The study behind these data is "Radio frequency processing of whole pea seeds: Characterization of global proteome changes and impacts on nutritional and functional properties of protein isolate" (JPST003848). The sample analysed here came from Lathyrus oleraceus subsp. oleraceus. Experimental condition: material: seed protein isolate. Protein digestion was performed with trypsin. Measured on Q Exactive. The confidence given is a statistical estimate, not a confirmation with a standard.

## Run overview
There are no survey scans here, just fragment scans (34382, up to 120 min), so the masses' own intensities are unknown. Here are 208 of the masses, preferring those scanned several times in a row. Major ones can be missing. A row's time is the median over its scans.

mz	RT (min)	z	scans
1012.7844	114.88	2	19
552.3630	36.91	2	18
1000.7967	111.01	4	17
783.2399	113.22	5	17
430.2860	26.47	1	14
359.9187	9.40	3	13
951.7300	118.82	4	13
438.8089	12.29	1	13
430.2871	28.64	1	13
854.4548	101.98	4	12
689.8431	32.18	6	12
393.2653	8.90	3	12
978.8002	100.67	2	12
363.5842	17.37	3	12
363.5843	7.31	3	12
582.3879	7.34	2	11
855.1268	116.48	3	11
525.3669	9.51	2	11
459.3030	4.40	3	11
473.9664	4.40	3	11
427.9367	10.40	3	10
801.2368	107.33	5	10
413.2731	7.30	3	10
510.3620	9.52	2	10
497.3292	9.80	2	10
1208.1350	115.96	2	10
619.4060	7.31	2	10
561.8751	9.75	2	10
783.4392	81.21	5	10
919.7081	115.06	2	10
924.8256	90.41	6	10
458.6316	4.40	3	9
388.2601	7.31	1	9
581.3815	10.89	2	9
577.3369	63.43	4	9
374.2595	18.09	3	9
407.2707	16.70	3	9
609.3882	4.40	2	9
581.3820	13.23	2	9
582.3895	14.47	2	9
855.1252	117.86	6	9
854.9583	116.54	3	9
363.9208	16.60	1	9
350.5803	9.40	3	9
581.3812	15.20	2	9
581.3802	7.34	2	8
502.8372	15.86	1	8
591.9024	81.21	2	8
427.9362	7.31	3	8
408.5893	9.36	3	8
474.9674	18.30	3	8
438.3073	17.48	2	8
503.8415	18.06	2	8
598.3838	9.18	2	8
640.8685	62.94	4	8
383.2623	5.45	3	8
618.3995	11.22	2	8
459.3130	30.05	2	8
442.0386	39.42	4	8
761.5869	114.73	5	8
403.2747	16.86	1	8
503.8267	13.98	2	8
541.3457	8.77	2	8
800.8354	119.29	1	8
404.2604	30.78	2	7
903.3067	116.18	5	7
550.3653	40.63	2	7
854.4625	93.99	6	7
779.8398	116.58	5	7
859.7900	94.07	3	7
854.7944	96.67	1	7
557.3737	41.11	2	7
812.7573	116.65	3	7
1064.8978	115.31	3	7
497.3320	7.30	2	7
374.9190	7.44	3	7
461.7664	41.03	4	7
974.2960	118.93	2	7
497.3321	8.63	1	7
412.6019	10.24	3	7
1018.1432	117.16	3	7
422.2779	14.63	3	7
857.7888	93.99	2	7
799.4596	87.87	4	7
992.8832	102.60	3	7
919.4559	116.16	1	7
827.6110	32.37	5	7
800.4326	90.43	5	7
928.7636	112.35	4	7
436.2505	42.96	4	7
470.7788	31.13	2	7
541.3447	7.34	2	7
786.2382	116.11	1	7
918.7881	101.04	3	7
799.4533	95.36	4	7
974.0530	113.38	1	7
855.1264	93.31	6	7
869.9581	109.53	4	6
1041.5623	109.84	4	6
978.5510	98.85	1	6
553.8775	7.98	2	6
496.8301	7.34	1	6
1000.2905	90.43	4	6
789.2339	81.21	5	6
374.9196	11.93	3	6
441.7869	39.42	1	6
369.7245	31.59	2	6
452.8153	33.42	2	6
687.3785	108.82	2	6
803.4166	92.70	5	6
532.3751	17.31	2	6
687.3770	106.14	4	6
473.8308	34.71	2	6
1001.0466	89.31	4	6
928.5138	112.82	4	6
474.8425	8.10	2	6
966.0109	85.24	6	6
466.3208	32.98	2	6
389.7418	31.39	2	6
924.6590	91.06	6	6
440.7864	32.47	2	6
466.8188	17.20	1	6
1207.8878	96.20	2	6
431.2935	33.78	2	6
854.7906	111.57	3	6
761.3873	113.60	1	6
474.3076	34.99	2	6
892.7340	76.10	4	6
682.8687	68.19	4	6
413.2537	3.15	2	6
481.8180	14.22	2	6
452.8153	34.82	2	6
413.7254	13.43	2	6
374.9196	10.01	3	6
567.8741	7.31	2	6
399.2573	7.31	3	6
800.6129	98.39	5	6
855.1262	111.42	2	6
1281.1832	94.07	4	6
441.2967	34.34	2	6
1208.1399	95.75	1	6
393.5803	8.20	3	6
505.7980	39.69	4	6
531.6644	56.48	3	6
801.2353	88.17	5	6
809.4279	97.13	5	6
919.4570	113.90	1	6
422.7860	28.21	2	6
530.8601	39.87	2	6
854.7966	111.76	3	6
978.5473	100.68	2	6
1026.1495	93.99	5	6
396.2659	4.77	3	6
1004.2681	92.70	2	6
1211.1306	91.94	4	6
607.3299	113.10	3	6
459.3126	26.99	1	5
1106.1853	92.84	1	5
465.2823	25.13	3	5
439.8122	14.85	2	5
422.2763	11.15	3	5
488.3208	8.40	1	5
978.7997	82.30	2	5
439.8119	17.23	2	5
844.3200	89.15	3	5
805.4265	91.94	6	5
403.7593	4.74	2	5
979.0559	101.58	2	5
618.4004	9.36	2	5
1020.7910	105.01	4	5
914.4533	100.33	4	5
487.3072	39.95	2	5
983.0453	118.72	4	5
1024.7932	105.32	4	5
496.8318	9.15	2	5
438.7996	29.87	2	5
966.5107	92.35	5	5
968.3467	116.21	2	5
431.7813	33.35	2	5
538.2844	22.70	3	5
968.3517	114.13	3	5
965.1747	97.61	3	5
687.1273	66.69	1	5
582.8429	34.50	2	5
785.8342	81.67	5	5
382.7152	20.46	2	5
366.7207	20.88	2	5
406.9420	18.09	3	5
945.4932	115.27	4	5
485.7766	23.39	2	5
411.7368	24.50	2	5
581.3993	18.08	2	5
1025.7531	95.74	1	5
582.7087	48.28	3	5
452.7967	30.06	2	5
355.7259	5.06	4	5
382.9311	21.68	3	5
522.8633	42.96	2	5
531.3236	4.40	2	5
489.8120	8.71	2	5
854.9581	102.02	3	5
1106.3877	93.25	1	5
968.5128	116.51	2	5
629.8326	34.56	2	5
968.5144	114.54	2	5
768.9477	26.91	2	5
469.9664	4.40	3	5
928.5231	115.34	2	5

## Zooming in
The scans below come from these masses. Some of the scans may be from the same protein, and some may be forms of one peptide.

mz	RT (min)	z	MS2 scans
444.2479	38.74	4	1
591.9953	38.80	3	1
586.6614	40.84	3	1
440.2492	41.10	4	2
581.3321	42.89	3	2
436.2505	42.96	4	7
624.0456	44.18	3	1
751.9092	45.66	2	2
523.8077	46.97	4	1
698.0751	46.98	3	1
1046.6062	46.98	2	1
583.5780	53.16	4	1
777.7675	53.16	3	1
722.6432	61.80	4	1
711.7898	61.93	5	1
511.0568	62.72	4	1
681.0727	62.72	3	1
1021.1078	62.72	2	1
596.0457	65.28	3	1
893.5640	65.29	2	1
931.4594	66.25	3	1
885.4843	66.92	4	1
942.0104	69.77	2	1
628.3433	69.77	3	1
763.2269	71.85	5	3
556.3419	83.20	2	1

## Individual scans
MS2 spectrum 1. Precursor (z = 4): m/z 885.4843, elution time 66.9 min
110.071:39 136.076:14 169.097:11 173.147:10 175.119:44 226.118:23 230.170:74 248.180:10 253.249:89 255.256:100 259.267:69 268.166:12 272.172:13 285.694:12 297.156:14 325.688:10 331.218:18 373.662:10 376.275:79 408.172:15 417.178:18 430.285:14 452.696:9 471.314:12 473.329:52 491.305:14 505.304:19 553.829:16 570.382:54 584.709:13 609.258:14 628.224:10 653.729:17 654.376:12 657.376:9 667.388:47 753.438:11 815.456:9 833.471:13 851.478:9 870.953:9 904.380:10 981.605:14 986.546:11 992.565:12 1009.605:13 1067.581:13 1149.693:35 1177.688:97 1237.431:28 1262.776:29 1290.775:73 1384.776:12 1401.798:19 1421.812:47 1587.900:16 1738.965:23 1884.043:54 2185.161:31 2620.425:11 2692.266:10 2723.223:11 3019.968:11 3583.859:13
Matched peaks:
- y1, 175.12
- y5, 667.39
- y12, 1401.80
- y14, 1587.90
- y17, 1884.04
- b8, 1009.61
- b8^2, 505.30
- b9^2, 553.83
- b10, 1177.69
- b11, 1290.78
- b12, 1421.81
- y5-NH3^2, 325.69
- y12-NH3, 1384.78
- y20-CH4SO, 2185.16
- b4-NH3, 654.38
- b8-NH3, 992.57
- a8, 981.61
- a10, 1149.69
- a11, 1262.78
- int(GAP), 226.12
- int(PLG), 268.17
- int(PQA), 297.16
- Imm-H, 110.07
- tag ion, 230.17
Matches: {"[TMT6plex]-GDRLPLGAPALMM[Oxidation]SPQAVSPGLVRPDLLHER": 0.70, "[TMT6plex]-GDRLPLGAPALM[Oxidation]MSPQAVSPGLVRPDLLHER": 0.20}
Localization is not certain.

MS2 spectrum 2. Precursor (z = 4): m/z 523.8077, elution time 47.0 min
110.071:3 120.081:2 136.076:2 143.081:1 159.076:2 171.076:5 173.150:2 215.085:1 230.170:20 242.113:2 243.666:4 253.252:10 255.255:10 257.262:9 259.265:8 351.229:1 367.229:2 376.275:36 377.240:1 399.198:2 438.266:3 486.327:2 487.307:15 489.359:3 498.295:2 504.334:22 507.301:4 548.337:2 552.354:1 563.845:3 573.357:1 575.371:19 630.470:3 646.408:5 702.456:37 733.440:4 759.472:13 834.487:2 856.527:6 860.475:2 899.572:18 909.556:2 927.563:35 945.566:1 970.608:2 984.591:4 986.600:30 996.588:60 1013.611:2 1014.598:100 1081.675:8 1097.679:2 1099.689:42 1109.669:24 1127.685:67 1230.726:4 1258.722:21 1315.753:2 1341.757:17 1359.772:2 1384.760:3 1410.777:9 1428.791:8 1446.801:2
Matched peaks:
- y1, 376.28
- y2, 504.33
- y3, 575.37
- y4, 646.41
- y5, 733.44
- y6, 834.49
- b2, 702.46
- b3, 759.47
- b4, 856.53
- b5, 927.56
- b6, 1014.60
- b7, 1127.69
- b8, 1258.72
- b9, 1359.77
- b10, 1446.80
- y2-H2O, 486.33
- y2-NH3, 487.31
- b5-H2O, 909.56
- b6-H2O, 996.59
- b7-H2O, 1109.67
- b9-H2O, 1341.76
- b10-H2O, 1428.79
- a5, 899.57
- a6, 986.60
- a7, 1099.69
- a8, 1230.73
- int(AA), 143.08
- int(AS), 159.08
- tag ion, 230.17
Matches: {"[TMT6plex]-K[TMT6plex]DGPASLMTSAAQK[TMT6plex]": 0.99}

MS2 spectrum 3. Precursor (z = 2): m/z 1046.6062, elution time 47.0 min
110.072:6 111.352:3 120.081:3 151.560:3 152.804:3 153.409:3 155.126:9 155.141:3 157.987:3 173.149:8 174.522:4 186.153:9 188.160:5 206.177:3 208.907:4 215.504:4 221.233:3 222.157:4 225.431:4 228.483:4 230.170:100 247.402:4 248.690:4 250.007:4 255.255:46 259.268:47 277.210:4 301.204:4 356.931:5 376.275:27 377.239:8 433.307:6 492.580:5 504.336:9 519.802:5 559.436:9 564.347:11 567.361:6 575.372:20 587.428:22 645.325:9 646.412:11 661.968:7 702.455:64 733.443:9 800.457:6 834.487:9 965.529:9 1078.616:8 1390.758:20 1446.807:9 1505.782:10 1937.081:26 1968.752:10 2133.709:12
The same neutral mass as scan 2, in a different charge state and at about the same time. Recurring here: that scan's b2, b10, y1, y2, y3, y4, y5 and y6.
Matched peaks:
- y1, 376.28
- y2, 504.34
- y3, 575.37
- y4, 646.41
- y5, 733.44
- y6, 834.49
- y7, 965.53
- y8, 1078.62
- y12, 1390.76
- y13, 1505.78
- b1, 587.43
- b2, 702.46
- b7^2, 564.35
- b10, 1446.81
- a1, 559.44
- tag ion, 230.17
Matches: {"[TMT6plex]-K[TMT6plex]DGPASLMTSAAQK[TMT6plex]": 0.99}

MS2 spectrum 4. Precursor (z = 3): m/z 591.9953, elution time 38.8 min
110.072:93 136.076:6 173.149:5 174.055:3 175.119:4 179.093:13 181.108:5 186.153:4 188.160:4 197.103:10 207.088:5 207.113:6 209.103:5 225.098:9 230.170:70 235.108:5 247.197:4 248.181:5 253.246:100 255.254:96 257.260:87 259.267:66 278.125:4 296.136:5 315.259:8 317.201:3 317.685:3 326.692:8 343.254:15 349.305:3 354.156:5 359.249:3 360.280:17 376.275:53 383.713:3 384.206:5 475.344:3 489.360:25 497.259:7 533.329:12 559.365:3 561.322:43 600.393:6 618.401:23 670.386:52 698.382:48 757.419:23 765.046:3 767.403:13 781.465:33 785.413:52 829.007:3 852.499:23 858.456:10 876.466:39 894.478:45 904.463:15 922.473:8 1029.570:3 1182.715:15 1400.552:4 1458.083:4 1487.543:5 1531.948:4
Matched peaks:
- y1, 376.28
- y2, 489.36
- y3, 618.40
- y4, 781.47
- y5, 852.50
- b1, 343.25
- b2, 561.32
- b3, 698.38
- b4, 785.41
- b5, 922.47
- b6^2, 497.26
- y1-NH3, 359.25
- y3-H2O, 600.39
- b4-H2O, 767.40
- b4-H2O^2, 384.21
- b5-H2O, 904.46
- a1, 315.26
- a2, 533.33
- a3, 670.39
- a4, 757.42
- a5, 894.48
- int(HA-CO), 181.11
- int(HS-CO), 197.10
- int(HS-H2O), 207.09
- int(AY-CO), 207.11
- int(HA), 209.10
- int(HS), 225.10
- int(AY), 235.11
- int(SHA-H2O), 278.13
- int(SHA), 296.14
- Imm-H, 110.07
- Imm-Y, 136.08
- tag ion, 230.17
Matches: {"[TMT6plex]-LW[Dioxidation]HSHAYEIK[TMT6plex]": 0.90}

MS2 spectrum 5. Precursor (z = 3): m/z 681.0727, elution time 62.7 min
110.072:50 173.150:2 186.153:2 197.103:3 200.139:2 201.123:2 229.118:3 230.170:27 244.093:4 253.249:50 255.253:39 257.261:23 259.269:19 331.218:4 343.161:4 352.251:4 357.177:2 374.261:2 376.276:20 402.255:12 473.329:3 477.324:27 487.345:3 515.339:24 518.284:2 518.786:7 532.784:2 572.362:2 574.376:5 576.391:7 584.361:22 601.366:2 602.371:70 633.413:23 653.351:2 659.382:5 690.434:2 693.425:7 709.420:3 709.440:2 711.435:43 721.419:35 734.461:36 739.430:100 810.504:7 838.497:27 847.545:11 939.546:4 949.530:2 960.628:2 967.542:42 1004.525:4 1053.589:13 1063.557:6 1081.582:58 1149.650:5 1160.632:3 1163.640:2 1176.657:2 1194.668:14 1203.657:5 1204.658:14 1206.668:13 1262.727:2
Matched peaks:
- y1, 376.28
- y2, 477.32
- y3, 576.39
- y4, 633.41
- y5, 734.46
- y6, 847.55
- y7, 960.63
- b1, 331.22
- b2, 402.26
- b3, 515.34
- b4, 602.37
- b5, 739.43
- b6, 838.50
- b7, 967.54
- b8, 1081.58
- b9, 1194.67
- b4-H2O, 584.36
- b5-H2O, 721.42
- b7-H2O, 949.53
- b8-NH3^2, 532.78
- b9-H2O, 1176.66
- a2, 374.26
- a3, 487.35
- a4, 574.38
- a5, 711.44
- a6, 810.50
- a7, 939.55
- a8, 1053.59
- int(LS), 201.12
- int(VE), 229.12
- int(EN), 244.09
- int(VEN), 343.16
- int(ENL), 357.18
- Imm-H, 110.07
- tag ion, 230.17
Matches: {"[TMT6plex]-TALSHVENLITGVTK[TMT6plex]": 0.99}

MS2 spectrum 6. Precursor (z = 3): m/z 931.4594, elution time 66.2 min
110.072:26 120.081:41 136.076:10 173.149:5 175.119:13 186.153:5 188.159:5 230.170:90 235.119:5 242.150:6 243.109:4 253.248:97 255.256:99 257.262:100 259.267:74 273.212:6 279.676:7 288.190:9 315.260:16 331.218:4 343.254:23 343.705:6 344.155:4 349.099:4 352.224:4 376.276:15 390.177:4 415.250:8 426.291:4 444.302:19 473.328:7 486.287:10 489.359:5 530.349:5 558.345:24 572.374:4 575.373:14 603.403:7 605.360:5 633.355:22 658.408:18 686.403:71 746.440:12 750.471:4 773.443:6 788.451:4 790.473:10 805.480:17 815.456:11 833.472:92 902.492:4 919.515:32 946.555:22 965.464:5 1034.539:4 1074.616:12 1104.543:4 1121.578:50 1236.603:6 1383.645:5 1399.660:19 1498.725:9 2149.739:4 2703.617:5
Matched peaks:
- y1, 175.12
- y4^2, 352.22
- y5, 790.47
- y6, 919.52
- y7, 1034.54
- y8, 1121.58
- y9, 1236.60
- y10, 1399.66
- y11, 1498.73
- b1, 343.25
- b2, 444.30
- b3, 558.35
- b4, 686.40
- b5, 833.47
- b6, 946.56
- b7, 1074.62
- y3-NH3, 572.37
- y5-NH3, 773.44
- y6-NH3, 902.49
- y8-NH3, 1104.54
- b2-H2O, 426.29
- b5-H2O, 815.46
- a1, 315.26
- a3, 530.35
- a4, 658.41
- a5, 805.48
- int(LQ), 242.15
- int(NQ), 243.11
- int(TNQ), 344.16
- int(QC[+45.9877]A), 349.10
- int(NQF), 390.18
- Imm-F, 120.08
- Imm-Y, 136.08
- tag ion, 230.17
Matches: {"[+229.1629]-LTNQFLQC[+45.9877]AVYDSDESNK[+229.1629]GR": 0.90}

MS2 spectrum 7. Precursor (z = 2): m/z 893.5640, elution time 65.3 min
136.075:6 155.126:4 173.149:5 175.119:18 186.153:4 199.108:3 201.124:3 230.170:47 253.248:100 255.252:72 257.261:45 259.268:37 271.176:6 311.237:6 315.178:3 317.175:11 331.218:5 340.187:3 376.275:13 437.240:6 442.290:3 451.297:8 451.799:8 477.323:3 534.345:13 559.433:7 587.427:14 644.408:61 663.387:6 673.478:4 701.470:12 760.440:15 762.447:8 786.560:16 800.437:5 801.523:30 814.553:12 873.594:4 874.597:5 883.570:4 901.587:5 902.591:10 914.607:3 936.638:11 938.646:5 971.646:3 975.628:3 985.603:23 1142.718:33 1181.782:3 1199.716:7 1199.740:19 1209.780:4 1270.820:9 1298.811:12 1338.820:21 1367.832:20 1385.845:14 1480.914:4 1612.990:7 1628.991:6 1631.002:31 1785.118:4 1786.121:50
Matched peaks:
- y1, 175.12
- y6, 644.41
- y9, 985.60
- b1, 587.43
- b3, 801.52
- b4, 914.61
- b6, 1142.72
- b7, 1199.74
- b8, 1298.81
- b9, 1385.85
- y2-NH3, 271.18
- b9-H2O, 1367.83
- b10-H2O, 1480.91
- a1, 559.43
- a8, 1270.82
- precursor, 1786.12
- tag ion, 230.17
Matches: {"[TMT6plex]-K[TMT6plex]VDLLDGVSIIR": 0.99}

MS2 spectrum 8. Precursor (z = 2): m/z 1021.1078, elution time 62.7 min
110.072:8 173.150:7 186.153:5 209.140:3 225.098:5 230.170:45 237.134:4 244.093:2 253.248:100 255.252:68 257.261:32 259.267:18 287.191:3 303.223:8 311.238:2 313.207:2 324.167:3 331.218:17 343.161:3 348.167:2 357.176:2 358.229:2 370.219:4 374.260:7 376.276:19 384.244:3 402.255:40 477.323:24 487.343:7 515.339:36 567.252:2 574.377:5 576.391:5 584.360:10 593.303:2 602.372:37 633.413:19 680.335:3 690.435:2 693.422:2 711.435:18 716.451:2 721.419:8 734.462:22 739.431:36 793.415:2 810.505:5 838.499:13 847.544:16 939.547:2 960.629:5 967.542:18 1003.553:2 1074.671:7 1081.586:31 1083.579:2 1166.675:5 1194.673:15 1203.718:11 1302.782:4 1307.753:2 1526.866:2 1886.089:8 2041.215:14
Same neutral mass as scan 5, at another charge and at about the same time. Recurring here: that scan's b9, y1, y2, y3, y4, y5, y6 and y7.
Matched peaks:
- y1, 376.28
- y2, 477.32
- y3, 576.39
- y4, 633.41
- y5, 734.46
- y6, 847.54
- y7, 960.63
- y8, 1074.67
- y9, 1203.72
- y10, 1302.78
- y12, 1526.87
- b1, 331.22
- b2, 402.26
- b3, 515.34
- b4, 602.37
- b5, 739.43
- b6, 838.50
- b7, 967.54
- b8, 1081.59
- b9, 1194.67
- b10, 1307.75
- y5-H2O, 716.45
- b2-H2O, 384.24
- b4-H2O, 584.36
- b5-H2O, 721.42
- a1, 303.22
- a2, 374.26
- a3, 487.34
- a4, 574.38
- a5, 711.44
- a6, 810.51
- a7, 939.55
- a9, 1166.68
- precursor, 2041.22
- int(HV-CO), 209.14
- int(SH), 225.10
- int(HV), 237.13
- int(EN), 244.09
- int(SHV), 324.17
- int(VEN), 343.16
- int(ENL), 357.18
- Imm-H, 110.07
- tag ion, 230.17
Matches: {"[TMT6plex]-TALSHVENLITGVTK[TMT6plex]": 0.99}

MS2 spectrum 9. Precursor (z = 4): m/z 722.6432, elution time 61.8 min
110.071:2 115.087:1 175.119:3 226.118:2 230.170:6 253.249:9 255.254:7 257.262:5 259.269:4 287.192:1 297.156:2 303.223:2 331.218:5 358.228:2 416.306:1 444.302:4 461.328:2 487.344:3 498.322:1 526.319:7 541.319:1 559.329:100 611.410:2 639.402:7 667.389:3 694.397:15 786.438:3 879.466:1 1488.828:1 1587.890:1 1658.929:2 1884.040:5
Matched peaks:
- y1, 175.12
- y5, 667.39
- y7, 879.47
- y13, 1488.83
- y14, 1587.89
- y15, 1658.93
- y17, 1884.04
- b1, 287.19
- b2, 358.23
- b4, 526.32
- b5, 639.40
- b6, 786.44
- a4, 498.32
- a5, 611.41
- Imm-H, 110.07
- tag ion, 230.17
Matches: {"[TMT6plex]-GAPALM[Oxidation]MSPQAVSPGLVRPDLLHER": 0.95}

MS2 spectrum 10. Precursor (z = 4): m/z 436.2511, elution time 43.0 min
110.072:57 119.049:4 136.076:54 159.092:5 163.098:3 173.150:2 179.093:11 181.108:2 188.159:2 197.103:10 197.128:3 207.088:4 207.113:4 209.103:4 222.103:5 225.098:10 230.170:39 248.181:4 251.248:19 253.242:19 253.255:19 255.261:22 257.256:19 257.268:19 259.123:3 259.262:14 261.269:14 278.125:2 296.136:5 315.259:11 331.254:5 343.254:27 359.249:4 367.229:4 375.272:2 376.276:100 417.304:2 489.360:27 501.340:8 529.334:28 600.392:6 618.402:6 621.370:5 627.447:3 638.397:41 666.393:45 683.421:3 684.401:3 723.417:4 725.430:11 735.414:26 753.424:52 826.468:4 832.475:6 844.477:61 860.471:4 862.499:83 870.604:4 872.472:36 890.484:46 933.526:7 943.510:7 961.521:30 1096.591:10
Against scan 4, this peptide measures about 31.99 Da lighter. The peaks in common include that scan's b1, y1, y2 and y3. Shifted by that mass: scan 4's b2 to 529.33, b3 to 666.39, b4 to 753.42, b5 to 890.48.
Matched peaks:
- y1, 376.28
- y2, 489.36
- y3, 618.40
- b1, 343.25
- b2, 529.33
- b3, 666.39
- b4, 753.42
- b5, 890.48
- b6, 961.52
- y1-NH3, 359.25
- y3-H2O, 600.39
- b4-H2O, 735.41
- b5-H2O, 872.47
- b6-H2O, 943.51
- a1, 315.26
- a2, 501.34
- a3, 638.40
- a4, 725.43
- a6, 933.53
- int(HA-CO), 181.11
- int(HS-CO), 197.10
- int(HS-H2O), 207.09
- int(HA), 209.10
- int(HS), 225.10
- int(SHA-H2O), 278.13
- int(SHA), 296.14
- Imm-H, 110.07
- Imm-Y, 136.08
- Imm-W, 159.09
- tag ion, 230.17
Matches: {"[TMT6plex]-LWHSHAYEIK[TMT6plex]": 0.99}

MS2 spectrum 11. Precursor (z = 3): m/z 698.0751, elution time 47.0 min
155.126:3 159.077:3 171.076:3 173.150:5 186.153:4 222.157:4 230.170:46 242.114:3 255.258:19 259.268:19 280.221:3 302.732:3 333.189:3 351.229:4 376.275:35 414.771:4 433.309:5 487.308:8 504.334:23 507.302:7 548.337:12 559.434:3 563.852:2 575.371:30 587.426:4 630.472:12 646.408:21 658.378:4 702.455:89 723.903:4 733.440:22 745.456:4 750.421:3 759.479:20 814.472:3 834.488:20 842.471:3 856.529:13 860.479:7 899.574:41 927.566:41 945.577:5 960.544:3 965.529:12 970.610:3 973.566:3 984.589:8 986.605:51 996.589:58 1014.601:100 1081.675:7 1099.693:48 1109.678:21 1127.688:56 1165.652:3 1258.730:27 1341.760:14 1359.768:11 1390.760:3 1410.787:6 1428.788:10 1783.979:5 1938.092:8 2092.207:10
The same neutral mass as scan 2, at another charge and at about the same time. The peaks in common include that scan's b8, b9, y1, y2, y3, y4, y5 and y6.
Matched peaks:
- y1, 376.28
- y2, 504.33
- y3, 575.37
- y4, 646.41
- y5, 733.44
- y6, 834.49
- y7, 965.53
- y9, 1165.65
- y12, 1390.76
- b1, 587.43
- b2, 702.46
- b3, 759.48
- b4, 856.53
- b5, 927.57
- b6, 1014.60
- b7, 1127.69
- b8, 1258.73
- b9, 1359.77
- b10^2, 723.90
- y2-NH3, 487.31
- b6-H2O, 996.59
- b7-H2O, 1109.68
- b9-H2O, 1341.76
- b10-H2O, 1428.79
- b11-H2O^2, 750.42
- a1, 559.43
- a5, 899.57
- a6, 986.61
- a7, 1099.69
- precursor, 2092.21
- int(AS), 159.08
- tag ion, 230.17
Matches: {"[TMT6plex]-K[TMT6plex]DGPASLMTSAAQK[TMT6plex]": 0.99}

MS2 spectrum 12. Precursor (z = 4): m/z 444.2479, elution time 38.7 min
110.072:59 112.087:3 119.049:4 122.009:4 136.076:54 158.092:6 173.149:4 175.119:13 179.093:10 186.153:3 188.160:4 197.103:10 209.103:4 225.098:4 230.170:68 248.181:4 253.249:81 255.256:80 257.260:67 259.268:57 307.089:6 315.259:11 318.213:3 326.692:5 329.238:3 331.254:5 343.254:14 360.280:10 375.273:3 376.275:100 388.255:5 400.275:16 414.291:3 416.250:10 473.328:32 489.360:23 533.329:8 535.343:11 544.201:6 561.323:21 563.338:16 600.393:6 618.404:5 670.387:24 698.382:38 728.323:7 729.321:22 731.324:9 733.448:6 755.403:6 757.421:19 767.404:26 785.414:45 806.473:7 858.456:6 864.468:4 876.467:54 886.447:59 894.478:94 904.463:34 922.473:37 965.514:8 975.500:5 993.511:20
The same neutral mass as scan 4, in a different charge state and at about the same time. Recurring here: scan 4's b1, b2, b3, b4, b5, y1, y2 and y3.
Matched peaks:
- y1, 376.28
- y2, 489.36
- y3, 618.40
- b1, 343.25
- b2, 561.32
- b3, 698.38
- b4, 785.41
- b5, 922.47
- b6, 993.51
- y3-H2O, 600.39
- b4-H2O, 767.40
- b5-H2O, 904.46
- b6-H2O, 975.50
- a1, 315.26
- a2, 533.33
- a3, 670.39
- a4, 757.42
- a5, 894.48
- a6, 965.51
- Imm-H, 110.07
- Imm-Y, 136.08
- tag ion, 230.17
Matches: {"[TMT6plex]-LW[Dioxidation]HSHAYEIK[TMT6plex]": 0.90}

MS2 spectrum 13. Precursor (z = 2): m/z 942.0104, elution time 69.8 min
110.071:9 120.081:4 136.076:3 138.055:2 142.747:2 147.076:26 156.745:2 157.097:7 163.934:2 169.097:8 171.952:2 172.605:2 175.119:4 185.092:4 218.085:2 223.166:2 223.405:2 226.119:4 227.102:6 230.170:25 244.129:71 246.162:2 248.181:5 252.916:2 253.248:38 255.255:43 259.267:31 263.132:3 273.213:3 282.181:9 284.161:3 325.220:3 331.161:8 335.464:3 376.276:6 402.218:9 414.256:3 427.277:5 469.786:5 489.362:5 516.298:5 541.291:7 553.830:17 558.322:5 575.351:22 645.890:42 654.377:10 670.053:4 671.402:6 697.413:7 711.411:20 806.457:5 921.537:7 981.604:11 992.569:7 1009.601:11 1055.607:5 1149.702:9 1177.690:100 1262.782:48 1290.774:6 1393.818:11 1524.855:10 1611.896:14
Matched peaks:
- y1, 147.08
- y2, 244.13
- y3, 331.16
- b2, 402.22
- b3, 558.32
- b4, 671.40
- b8, 1009.60
- b9^2, 553.83
- b10, 1177.69
- b11, 1290.77
- b11^2, 645.89
- b12^2, 711.41
- y2-H2O, 226.12
- y2-NH3, 227.10
- b3-NH3, 541.29
- b4-NH3, 654.38
- b7-NH3, 921.54
- b8-NH3, 992.57
- a8, 981.60
- a10, 1149.70
- a11, 1262.78
- int(SP-CO), 157.10
- int(AP), 169.10
- int(SP), 185.09
- int(PAL), 282.18
- tag ion, 230.17
Matches: {"[TMT6plex]-GDRLPLGAPALMMSPQ": 0.99}

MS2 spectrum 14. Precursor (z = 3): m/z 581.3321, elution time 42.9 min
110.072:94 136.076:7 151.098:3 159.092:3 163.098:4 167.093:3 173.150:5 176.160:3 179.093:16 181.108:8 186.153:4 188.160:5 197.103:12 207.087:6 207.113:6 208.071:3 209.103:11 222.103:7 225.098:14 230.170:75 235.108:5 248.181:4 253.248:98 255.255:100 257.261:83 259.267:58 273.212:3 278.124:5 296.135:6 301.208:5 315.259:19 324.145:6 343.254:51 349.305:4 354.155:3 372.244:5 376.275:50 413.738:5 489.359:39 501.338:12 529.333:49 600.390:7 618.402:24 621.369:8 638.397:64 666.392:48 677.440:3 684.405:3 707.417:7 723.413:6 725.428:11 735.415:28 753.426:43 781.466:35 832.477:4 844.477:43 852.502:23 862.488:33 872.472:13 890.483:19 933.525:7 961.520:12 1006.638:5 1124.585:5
Same neutral mass as scan 10, in a different charge state and at about the same time. The peaks in common include that scan's b2, b3, b4, b5, b6, y1, y2 and y3.
Matched peaks:
- y1, 376.28
- y2, 489.36
- y3, 618.40
- y4, 781.47
- y5, 852.50
- b1, 343.25
- b2, 529.33
- b3, 666.39
- b4, 753.43
- b5, 890.48
- b6, 961.52
- b7, 1124.59
- y3-H2O, 600.39
- b4-H2O, 735.42
- b5-H2O, 872.47
- a1, 315.26
- a2, 501.34
- a3, 638.40
- a4, 725.43
- a5, 862.49
- a6, 933.53
- int(HA-CO), 181.11
- int(HS-CO), 197.10
- int(HS-H2O), 207.09
- int(AY-CO), 207.11
- int(HA), 209.10
- int(HS), 225.10
- int(AY), 235.11
- int(SHA-H2O), 278.12
- int(SHA), 296.14
- int(WH), 324.15
- Imm-H, 110.07
- Imm-Y, 136.08
- Imm-W, 159.09
- tag ion, 230.17
Matches: {"[TMT6plex]-LWHSHAYEIK[TMT6plex]": 0.99}

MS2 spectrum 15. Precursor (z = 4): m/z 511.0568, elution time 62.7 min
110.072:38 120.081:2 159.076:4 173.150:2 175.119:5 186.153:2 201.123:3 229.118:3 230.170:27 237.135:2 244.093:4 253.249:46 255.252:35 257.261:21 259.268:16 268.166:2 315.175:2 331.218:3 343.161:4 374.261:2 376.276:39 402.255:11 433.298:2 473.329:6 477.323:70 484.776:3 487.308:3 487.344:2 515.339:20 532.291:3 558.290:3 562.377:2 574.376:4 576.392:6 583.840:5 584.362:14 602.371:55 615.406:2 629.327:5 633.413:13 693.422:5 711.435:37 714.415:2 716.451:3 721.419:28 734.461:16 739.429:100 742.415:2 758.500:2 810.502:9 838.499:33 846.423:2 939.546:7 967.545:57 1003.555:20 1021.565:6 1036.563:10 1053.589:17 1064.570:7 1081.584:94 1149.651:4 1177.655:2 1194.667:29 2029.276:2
The same neutral mass as scan 5, in a different charge state and at about the same time. The peaks in common include that scan's b7, b8, b9, y1, y2, y3, y4 and y5.
Matched peaks:
- y1, 376.28
- y2, 477.32
- y3, 576.39
- y4, 633.41
- y5, 734.46
- b1, 331.22
- b2, 402.26
- b3, 515.34
- b4, 602.37
- b5, 739.43
- b6, 838.50
- b7, 967.55
- b8, 1081.58
- b9, 1194.67
- y4-H2O, 615.41
- y5-H2O, 716.45
- b4-H2O, 584.36
- b5-H2O, 721.42
- b8-H2O^2, 532.29
- a2, 374.26
- a3, 487.34
- a4, 574.38
- a5, 711.44
- a6, 810.50
- a7, 939.55
- a8, 1053.59
- int(TG), 159.08
- int(LS), 201.12
- int(VE), 229.12
- int(HV), 237.14
- int(EN), 244.09
- int(VEN), 343.16
- Imm-H, 110.07
- tag ion, 230.17
Matches: {"[TMT6plex]-TALSHVENLITGVTK[TMT6plex]": 0.99}

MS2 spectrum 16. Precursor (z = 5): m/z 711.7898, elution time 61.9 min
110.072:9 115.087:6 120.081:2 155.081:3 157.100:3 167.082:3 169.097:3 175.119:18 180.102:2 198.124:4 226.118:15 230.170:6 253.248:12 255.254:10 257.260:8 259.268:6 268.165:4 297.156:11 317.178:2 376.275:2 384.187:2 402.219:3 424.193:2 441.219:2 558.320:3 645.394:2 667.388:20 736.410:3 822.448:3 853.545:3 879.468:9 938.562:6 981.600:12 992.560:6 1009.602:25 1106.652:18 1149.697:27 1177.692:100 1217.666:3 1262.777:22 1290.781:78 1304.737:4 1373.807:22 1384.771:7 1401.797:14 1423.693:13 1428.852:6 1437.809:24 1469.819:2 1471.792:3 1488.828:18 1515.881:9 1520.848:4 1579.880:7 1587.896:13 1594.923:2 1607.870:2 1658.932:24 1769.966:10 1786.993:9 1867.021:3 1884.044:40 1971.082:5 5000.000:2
Compared with scan 9, this peptide measures about 667.37 Da heavier. The peaks in common include scan 9's y1, y5, y7, y13, y14, y15 and y17.
Matched peaks:
- y1, 175.12
- y3, 441.22
- y5, 667.39
- y7, 879.47
- y11, 1304.74
- y12, 1401.80
- y13, 1488.83
- y14, 1587.90
- y15, 1658.93
- y16, 1786.99
- y17, 1884.04
- y18, 1971.08
- b2, 402.22
- b3, 558.32
- b7, 938.56
- b8, 1009.60
- b9, 1106.65
- b10, 1177.69
- b11, 1290.78
- b12, 1437.81
- y3-NH3, 424.19
- y12-NH3, 1384.77
- y13-NH3, 1471.79
- y13-NH3^2, 736.41
- y16-NH3, 1769.97
- y17-NH3, 1867.02
- b12-CH4SO, 1373.81
- b13-CH4SO, 1520.85
- b14-CH4SO, 1607.87
- a8, 981.60
- a10, 1149.70
- a11, 1262.78
- int(PG), 155.08
- int(AP), 169.10
- int(PQ-CO), 198.12
- int(PQ), 226.12
- int(PLG), 268.17
- int(PQA), 297.16
- int(SPQA), 384.19
- Imm-H, 110.07
- tag ion, 230.17
Matches: {"[TMT6plex]-GDRLPLGAPALM[Oxidation]M[Oxidation]SPQAVSPGLVRPDLLHER": 0.99}

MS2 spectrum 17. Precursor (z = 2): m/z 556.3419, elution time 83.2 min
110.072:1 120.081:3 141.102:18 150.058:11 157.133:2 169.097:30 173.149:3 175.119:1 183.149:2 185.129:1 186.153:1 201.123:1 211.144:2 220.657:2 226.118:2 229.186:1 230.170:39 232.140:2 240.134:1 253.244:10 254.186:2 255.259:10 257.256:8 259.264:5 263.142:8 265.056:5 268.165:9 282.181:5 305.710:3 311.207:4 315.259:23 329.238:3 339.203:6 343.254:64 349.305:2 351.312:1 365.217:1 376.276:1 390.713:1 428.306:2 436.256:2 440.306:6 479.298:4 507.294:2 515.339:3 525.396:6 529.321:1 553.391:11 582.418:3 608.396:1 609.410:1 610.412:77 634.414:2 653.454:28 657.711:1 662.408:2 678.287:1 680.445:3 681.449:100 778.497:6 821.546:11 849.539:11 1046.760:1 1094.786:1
Matched peaks:
- y1, 150.06
- y2, 263.14
- b1, 343.25
- b2, 440.31
- b3, 553.39
- b4, 610.41
- b5, 681.45
- b6, 778.50
- b7, 849.54
- a1, 315.26
- a3, 525.40
- a4, 582.42
- a5, 653.45
- a7, 821.55
- int(AP-CO), 141.10
- int(AL-CO), 157.13
- int(AP), 169.10
- int(PL-CO), 183.15
- int(AL), 185.13
- int(PL), 211.14
- int(GAP), 226.12
- int(APA), 240.13
- int(PLG), 268.17
- int(PAL), 282.18
- int(PLGA), 339.20
- int(PLGAP), 436.26
- int(PLGAPA), 507.29
- tag ion, 230.17
Matches: {"[TMT6plex]-LPLGAPALM": 0.99}

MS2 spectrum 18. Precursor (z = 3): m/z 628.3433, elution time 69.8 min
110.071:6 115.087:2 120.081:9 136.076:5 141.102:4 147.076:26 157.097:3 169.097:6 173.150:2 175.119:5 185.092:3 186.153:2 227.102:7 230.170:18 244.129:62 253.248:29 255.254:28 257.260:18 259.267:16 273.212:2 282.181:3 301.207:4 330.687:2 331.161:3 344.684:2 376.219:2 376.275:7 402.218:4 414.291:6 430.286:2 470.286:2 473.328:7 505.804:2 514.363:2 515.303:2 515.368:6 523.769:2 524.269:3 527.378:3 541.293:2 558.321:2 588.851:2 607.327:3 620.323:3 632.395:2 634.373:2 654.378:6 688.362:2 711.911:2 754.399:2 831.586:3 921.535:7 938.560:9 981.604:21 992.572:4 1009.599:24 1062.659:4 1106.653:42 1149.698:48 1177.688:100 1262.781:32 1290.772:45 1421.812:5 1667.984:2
The same neutral mass as scan 13, at another charge and at about the same time. Shared peaks include scan 13's b2, b3, b8, b10, b11, y1, y2 and y3.
Matched peaks:
- y1, 147.08
- y2, 244.13
- y3, 331.16
- b2, 402.22
- b3, 558.32
- b7, 938.56
- b8, 1009.60
- b9, 1106.65
- b10, 1177.69
- b11, 1290.77
- b12, 1421.81
- y2-NH3, 227.10
- b3-NH3, 541.29
- b4-NH3, 654.38
- b5-NH3^2, 376.22
- b7-NH3, 921.54
- b8-NH3, 992.57
- a8, 981.60
- a10, 1149.70
- a11, 1262.78
- int(AP-CO), 141.10
- int(SP-CO), 157.10
- int(AP), 169.10
- int(SP), 185.09
- int(PAL), 282.18
- tag ion, 230.17
Matches: {"[TMT6plex]-GDRLPLGAPALMMSPQ": 0.99}

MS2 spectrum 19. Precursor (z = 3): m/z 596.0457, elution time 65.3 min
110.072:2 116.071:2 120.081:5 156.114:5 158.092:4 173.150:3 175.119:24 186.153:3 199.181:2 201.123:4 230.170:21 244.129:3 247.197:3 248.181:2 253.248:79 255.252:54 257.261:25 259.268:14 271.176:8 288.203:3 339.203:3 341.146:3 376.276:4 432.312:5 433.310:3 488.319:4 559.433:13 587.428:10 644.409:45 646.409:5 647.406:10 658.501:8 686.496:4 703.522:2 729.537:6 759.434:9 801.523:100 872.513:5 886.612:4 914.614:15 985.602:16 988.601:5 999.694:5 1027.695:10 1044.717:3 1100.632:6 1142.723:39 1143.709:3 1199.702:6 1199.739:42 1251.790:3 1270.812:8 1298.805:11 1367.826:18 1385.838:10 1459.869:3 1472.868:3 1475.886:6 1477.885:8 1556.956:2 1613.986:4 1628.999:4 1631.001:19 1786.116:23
Same neutral mass as scan 7, in a different charge state and at about the same time. Shared peaks include that scan's b4, b6, b7, b8, b9, y1, y6 and y9.
Matched peaks:
- y1, 175.12
- y2, 288.20
- y4, 488.32
- y6, 644.41
- y7, 759.43
- y8, 872.51
- y9, 985.60
- y10, 1100.63
- y11, 1199.70
- b1, 587.43
- b2, 686.50
- b3, 801.52
- b4, 914.61
- b5, 1027.70
- b6, 1142.72
- b7, 1199.74
- b8, 1298.81
- b9, 1385.84
- y1-NH3, 158.09
- y2-NH3, 271.18
- b9-H2O, 1367.83
- a1, 559.43
- a2, 658.50
- a4, 886.61
- a5, 999.69
- a8, 1270.81
- precursor, 1786.12
- int(SI), 201.12
- int(GVS), 244.13
- tag ion, 230.17
Matches: {"[TMT6plex]-K[TMT6plex]VDLLDGVSIIR": 0.99}

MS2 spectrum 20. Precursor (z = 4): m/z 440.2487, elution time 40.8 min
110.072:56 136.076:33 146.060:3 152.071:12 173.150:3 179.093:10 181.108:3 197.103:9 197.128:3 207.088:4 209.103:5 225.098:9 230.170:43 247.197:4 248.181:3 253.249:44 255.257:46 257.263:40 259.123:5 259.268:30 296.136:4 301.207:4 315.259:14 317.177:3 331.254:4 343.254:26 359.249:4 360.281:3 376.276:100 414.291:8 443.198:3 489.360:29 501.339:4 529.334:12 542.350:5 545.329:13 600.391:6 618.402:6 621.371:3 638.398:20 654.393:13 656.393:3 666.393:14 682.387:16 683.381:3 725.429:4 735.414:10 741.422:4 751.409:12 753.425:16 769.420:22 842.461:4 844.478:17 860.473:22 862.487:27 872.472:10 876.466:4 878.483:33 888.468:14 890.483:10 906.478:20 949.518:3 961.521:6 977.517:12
Matched peaks:
- y1, 376.28
- y2, 489.36
- y3, 618.40
- b1, 343.25
- b2, 545.33
- b3, 682.39
- b4, 769.42
- b5, 906.48
- b6, 977.52
- y1-NH3, 359.25
- y3-H2O, 600.39
- b4-H2O, 751.41
- b5-H2O, 888.47
- a1, 315.26
- a3, 654.39
- a4, 741.42
- a5, 878.48
- a6, 949.52
- int(HA-CO), 181.11
- int(HS-CO), 197.10
- int(HS-H2O), 207.09
- int(HA), 209.10
- int(HS), 225.10
- int(SHA), 296.14
- Imm-H, 110.07
- Imm-Y, 136.08
- tag ion, 230.17
Matches: {"[TMT6plex]-LW[Oxidation]HSHAYEIK[TMT6plex]": 0.30, "[TMT6plex]-LWH[Oxidation]SHAYEIK[TMT6plex]": 0.20, "[TMT6plex]-LWHSH[Oxidation]AYEIK[TMT6plex]": 0.20, "other": 0.30}
Localization is not certain.

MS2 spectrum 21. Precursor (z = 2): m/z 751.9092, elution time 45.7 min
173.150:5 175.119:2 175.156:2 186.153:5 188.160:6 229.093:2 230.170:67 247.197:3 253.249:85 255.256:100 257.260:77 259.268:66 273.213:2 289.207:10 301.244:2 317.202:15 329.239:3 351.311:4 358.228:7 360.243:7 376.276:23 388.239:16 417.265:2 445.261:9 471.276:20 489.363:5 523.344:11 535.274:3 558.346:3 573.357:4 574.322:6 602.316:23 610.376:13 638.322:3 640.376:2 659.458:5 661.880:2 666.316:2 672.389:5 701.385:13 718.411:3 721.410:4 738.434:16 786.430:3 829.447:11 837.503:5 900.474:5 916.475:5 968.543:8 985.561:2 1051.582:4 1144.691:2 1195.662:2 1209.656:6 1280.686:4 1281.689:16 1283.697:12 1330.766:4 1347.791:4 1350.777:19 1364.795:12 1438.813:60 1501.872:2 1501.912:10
Matched peaks:
- y1, 376.28
- y2, 523.34
- y3, 610.38
- y4, 738.43
- y5, 837.50
- y6, 968.54
- b1, 317.20
- b2, 388.24
- b3, 535.27
- b4, 666.32
- y4-NH3, 721.41
- y7-CH4SO, 1051.58
- b3-CH4SO, 471.28
- b4-CH4SO, 602.32
- b5-CH4SO, 701.39
- b6-CH4SO, 829.45
- b7-CH4SO, 916.48
- a1, 289.21
- a2, 360.24
- a4, 638.32
- tag ion, 230.17
Matches: {"[TMT6plex]-SAM[Oxidation]MVQSFK[TMT6plex]": 0.99}

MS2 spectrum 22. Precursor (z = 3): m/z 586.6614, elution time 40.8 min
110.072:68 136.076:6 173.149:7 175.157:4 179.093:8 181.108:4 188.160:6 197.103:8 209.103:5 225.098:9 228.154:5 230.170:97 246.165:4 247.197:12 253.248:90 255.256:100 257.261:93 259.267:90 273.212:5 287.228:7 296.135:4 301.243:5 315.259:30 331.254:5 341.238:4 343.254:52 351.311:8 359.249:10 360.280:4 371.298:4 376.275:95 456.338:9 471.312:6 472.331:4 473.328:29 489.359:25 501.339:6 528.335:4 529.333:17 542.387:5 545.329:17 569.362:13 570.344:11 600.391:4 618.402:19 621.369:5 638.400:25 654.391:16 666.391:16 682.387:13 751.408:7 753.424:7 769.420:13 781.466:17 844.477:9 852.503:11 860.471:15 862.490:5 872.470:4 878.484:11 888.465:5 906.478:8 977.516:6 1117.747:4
Matched peaks:
- y1, 376.28
- y2, 489.36
- y3, 618.40
- y4, 781.47
- y5, 852.50
- b1, 343.25
- b2, 529.33
- b3, 682.39
- b4, 769.42
- b5, 906.48
- b6, 977.52
- y1-NH3, 359.25
- y2-NH3, 472.33
- y3-H2O, 600.39
- b4-H2O, 751.41
- b5-H2O, 888.47
- a1, 315.26
- a2, 501.34
- a3, 654.39
- a5, 878.48
- int(SHA), 296.14
- Imm-H, 110.07
- Imm-Y, 136.08
- tag ion, 230.17
Matches: {"[TMT6plex]-LWH[Oxidation]SHAYEIK[TMT6plex]": 0.40, "[TMT6plex]-LW[Oxidation]HSHAYEIK[TMT6plex]": 0.35, "other": 0.25}
Localization is not certain.

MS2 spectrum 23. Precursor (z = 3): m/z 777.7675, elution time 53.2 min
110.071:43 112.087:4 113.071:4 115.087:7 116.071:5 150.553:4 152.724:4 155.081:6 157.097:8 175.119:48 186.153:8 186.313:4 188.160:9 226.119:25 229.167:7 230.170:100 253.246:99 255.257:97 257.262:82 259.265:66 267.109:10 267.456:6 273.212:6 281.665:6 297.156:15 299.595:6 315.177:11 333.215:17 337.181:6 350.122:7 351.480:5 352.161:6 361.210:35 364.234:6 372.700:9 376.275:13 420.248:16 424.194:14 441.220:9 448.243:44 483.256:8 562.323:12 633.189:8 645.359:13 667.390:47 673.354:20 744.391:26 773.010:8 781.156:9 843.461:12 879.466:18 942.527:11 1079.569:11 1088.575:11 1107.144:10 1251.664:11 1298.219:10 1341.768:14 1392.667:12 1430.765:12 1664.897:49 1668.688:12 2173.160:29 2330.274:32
Against scan 9, the neutral mass is about 556.26 Da lighter. Recurring here: scan 9's y1, y5 and y7.
Matched peaks:
- y1, 175.12
- y3, 441.22
- y5, 667.39
- y7, 879.47
- y17^2, 942.53
- b1, 361.21
- b2, 448.24
- b4, 673.35
- b5, 744.39
- b6, 843.46
- b14, 1664.90
- y3-NH3, 424.19
- a1, 333.22
- a2, 420.25
- a4, 645.36
- int(PQA), 297.16
- int(LLH), 364.23
- int(PQAVS), 483.26
- Imm-H, 110.07
- Imm-R-NH3, 112.09
- tag ion, 230.17
Matches: {"[TMT6plex]-MSPQAVSPGLVRPDLLHER": 0.99}

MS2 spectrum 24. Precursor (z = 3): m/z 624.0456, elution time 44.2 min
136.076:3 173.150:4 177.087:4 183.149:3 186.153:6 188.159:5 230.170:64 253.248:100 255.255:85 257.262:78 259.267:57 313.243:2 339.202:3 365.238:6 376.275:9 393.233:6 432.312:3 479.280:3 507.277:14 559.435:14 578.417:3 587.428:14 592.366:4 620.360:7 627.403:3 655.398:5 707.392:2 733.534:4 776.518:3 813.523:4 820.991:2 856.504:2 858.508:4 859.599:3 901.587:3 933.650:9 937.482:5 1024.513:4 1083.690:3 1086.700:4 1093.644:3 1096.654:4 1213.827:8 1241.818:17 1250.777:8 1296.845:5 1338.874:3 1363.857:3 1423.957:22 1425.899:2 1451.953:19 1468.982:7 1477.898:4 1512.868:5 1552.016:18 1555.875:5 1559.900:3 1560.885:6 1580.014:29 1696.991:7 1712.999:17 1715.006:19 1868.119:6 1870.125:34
Matched peaks:
- y1, 376.28
- y2, 733.53
- y4, 933.65
- y7, 1250.78
- y8, 1363.86
- y9, 1477.90
- b1, 393.23
- b2, 507.28
- b3, 620.36
- b4, 707.39
- b6, 937.48
- b7, 1024.51
- a1, 365.24
- a2, 479.28
- a3, 592.37
- precursor, 1870.13
- Imm-Y, 136.08
- tag ion, 230.17
Matches: {"[TMT6plex]-YNISTESIK[TMT6plex]K[TMT6plex]": 0.90}
Probable co-eluting peptide: [TMT6plex]-K[TMT6plex]PEAK[TMT6plex]PIQITG, charge 3, m/z 623.73; its peaks: y2 177.09, b3 813.52, b5 1241.82, b6 1338.87, b7 1451.95, b8 1580.01

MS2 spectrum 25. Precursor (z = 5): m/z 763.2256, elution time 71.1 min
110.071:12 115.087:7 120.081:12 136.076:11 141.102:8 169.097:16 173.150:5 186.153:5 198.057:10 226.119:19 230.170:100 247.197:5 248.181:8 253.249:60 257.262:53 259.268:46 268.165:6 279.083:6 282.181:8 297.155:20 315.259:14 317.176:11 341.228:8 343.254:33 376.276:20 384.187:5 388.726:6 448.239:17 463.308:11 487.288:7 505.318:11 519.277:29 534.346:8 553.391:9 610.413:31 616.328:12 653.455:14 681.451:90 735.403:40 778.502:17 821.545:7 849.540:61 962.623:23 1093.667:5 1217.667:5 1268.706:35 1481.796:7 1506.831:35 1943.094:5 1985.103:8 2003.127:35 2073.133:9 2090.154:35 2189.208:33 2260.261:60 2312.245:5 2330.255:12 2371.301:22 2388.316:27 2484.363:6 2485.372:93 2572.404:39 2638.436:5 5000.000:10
Compared with scan 17, this peptide measures about 2700.42 Da heavier. The peaks in common include scan 17's b1, b3, b4, b5, b6 and b7.
Matched peaks:
- y1, 376.28
- y2, 505.32
- y4^2, 388.73
- y8, 1268.71
- y15, 2003.13
- y16, 2090.15
- y17, 2189.21
- y18, 2260.26
- y19, 2388.32
- y20, 2485.37
- y21, 2572.40
- b1, 343.25
- b3, 553.39
- b4, 610.41
- b5, 681.45
- b6, 778.50
- b7, 849.54
- b8, 962.62
- b9, 1093.67
- y15-H2O, 1985.10
- y16-NH3, 2073.13
- y19-NH3, 2371.30
- a1, 315.26
- a5, 653.46
- a7, 821.55
- int(AP-CO), 141.10
- int(AP), 169.10
- int(PQ), 226.12
- int(PLG), 268.17
- int(MM[Oxidation]), 279.08
- int(PAL), 282.18
- int(PQA), 297.16
- int(SPQA), 384.19
- Imm-H, 110.07
- tag ion, 230.17
Matches: {"[TMT6plex]-LPLGAPALMM[Oxidation]SPQAVSPGLVRPDLLHERDEK[TMT6plex]": 0.90, "[TMT6plex]-LPLGAPALM[Oxidation]MSPQAVSPGLVRPDLLHERDEK[TMT6plex]": 0.10}
Localization is not certain.

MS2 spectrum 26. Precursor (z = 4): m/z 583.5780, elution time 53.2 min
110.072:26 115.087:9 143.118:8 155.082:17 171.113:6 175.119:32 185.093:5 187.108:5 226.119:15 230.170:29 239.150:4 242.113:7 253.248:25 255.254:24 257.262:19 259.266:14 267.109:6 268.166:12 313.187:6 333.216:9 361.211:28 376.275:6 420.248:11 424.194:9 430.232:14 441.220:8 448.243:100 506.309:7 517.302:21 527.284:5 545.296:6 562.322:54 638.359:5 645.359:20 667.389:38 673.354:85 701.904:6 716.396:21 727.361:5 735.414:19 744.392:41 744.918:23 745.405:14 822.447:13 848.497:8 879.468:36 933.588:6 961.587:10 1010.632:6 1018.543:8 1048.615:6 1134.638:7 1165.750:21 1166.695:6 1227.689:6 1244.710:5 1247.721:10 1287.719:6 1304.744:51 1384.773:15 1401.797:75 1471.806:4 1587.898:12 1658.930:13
The same neutral mass as scan 23, at another charge and at about the same time. Recurring here: scan 23's b1, b2, b4, b5, y1, y3, y5 and y7.
Matched peaks:
- y1, 175.12
- y3, 441.22
- y5, 667.39
- y7, 879.47
- y9, 1134.64
- y10, 1247.72
- y11, 1304.74
- y12, 1401.80
- y13^2, 744.92
- y14, 1587.90
- y15, 1658.93
- b1, 361.21
- b2, 448.24
- b3, 545.30
- b4, 673.35
- b5, 744.39
- y3-NH3, 424.19
- y8-NH3, 1018.54
- y11-NH3, 1287.72
- y12-NH3, 1384.77
- y13-NH3, 1471.81
- b2-H2O, 430.23
- b3-H2O, 527.28
- b5-NH3, 727.36
- a1, 333.22
- a2, 420.25
- a3, 517.30
- a4, 645.36
- a5, 716.40
- int(AV-CO), 143.12
- int(PG), 155.08
- int(AV), 171.11
- int(SP), 185.09
- int(VS), 187.11
- int(PQ), 226.12
- int(SPG), 242.11
- int(HE), 267.11
- int(PGL), 268.17
- Imm-H, 110.07
- tag ion, 230.17
Matches: {"[TMT6plex]-MSPQAVSPGLVRPDLLHER": 0.99}

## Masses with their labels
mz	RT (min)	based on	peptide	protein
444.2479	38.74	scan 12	[TMT6plex]-LW[Dioxidation]HSHAYEIK[TMT6plex]	Oil body-associated protein 2A (A0A9D5BQ22)
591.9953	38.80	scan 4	[TMT6plex]-LW[Dioxidation]HSHAYEIK[TMT6plex]	Oil body-associated protein 2A (A0A9D5BQ22)
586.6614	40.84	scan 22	[TMT6plex]-LWH[Oxidation]SHAYEIK[TMT6plex] (only a guess)	Oil body-associated protein 2A (A0A9D5BQ22), if the peptide is right
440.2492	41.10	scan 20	[TMT6plex]-LW[Oxidation]HSHAYEIK[TMT6plex] (only a guess)	Oil body-associated protein 2A (A0A9D5BQ22), if the peptide is right
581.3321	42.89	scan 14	[TMT6plex]-LWHSHAYEIK[TMT6plex]	Oil body-associated protein 2A (A0A9D5BQ22)
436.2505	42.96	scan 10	[TMT6plex]-LWHSHAYEIK[TMT6plex]	Oil body-associated protein 2A (A0A9D5BQ22)
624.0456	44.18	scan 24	[TMT6plex]-YNISTESIK[TMT6plex]K[TMT6plex]	Oil body-associated protein 2A (A0A9D5BQ22)
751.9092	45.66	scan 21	[TMT6plex]-SAM[Oxidation]MVQSFK[TMT6plex]	Oil body-associated protein 2A (A0A9D5BQ22)
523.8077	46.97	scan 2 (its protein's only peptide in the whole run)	[TMT6plex]-K[TMT6plex]DGPASLMTSAAQK[TMT6plex]	SMP domain-containing protein (A0A9D4X228) (rests on one peptide)
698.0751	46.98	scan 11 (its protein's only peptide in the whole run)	[TMT6plex]-K[TMT6plex]DGPASLMTSAAQK[TMT6plex]	SMP domain-containing protein (A0A9D4X228) (rests on one peptide)
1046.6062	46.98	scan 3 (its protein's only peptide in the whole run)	[TMT6plex]-K[TMT6plex]DGPASLMTSAAQK[TMT6plex]	SMP domain-containing protein (A0A9D4X228) (rests on one peptide)
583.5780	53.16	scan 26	[TMT6plex]-MSPQAVSPGLVRPDLLHER	Oil body-associated protein 2A (A0A9D5BQ22)
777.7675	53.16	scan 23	[TMT6plex]-MSPQAVSPGLVRPDLLHER	Oil body-associated protein 2A (A0A9D5BQ22)
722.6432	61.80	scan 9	[TMT6plex]-GAPALM[Oxidation]MSPQAVSPGLVRPDLLHER	Oil body-associated protein 2A (A0A9D5BQ22)
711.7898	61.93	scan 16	[TMT6plex]-GDRLPLGAPALM[Oxidation]M[Oxidation]SPQAVSPGLVRPDLLHER	Oil body-associated protein 2A (A0A9D5BQ22)
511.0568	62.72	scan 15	[TMT6plex]-TALSHVENLITGVTK[TMT6plex]	RPL9
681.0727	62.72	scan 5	[TMT6plex]-TALSHVENLITGVTK[TMT6plex]	RPL9
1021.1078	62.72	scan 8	[TMT6plex]-TALSHVENLITGVTK[TMT6plex]	RPL9
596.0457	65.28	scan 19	[TMT6plex]-K[TMT6plex]VDLLDGVSIIR	RPL9
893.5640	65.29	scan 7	[TMT6plex]-K[TMT6plex]VDLLDGVSIIR	RPL9
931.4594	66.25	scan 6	[+229.1629]-LTNQFLQC[+45.9877]AVYDSDESNK[+229.1629]GR	Oil body-associated protein 2A (A0A9D5BQ22)
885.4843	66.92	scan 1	[TMT6plex]-GDRLPLGAPALMM[Oxidation]SPQAVSPGLVRPDLLHER (site uncertain)	Oil body-associated protein 2A (A0A9D5BQ22)
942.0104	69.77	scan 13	[TMT6plex]-GDRLPLGAPALMMSPQ	Oil body-associated protein 2A (A0A9D5BQ22)
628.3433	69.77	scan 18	[TMT6plex]-GDRLPLGAPALMMSPQ	Oil body-associated protein 2A (A0A9D5BQ22)
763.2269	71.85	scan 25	[TMT6plex]-LPLGAPALMM[Oxidation]SPQAVSPGLVRPDLLHERDEK[TMT6plex] (site uncertain)	Oil body-associated protein 2A (A0A9D5BQ22)
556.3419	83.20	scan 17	[TMT6plex]-LPLGAPALM	Oil body-associated protein 2A (A0A9D5BQ22)

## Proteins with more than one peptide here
- Scans 1, 4, 6, 9, 10, 12, 13, 14, 16, 17, 18, 21, 23, 24, 25 and 26: 10 peptides of Oil body-associated protein 2A (KIW84_015179, A0A9D5BQ22). These scans cover residues 34-42, 74-93, 116-125 and 162-205 of its 246 residues. Scans 20 and 22 may belong here too.
- Scans 5, 7, 8, 15 and 19: 2 peptides of Large ribosomal subunit protein uL6 (RPL9, P30707). These scans cover residues 74-88 and 127-138 of its 193 residues.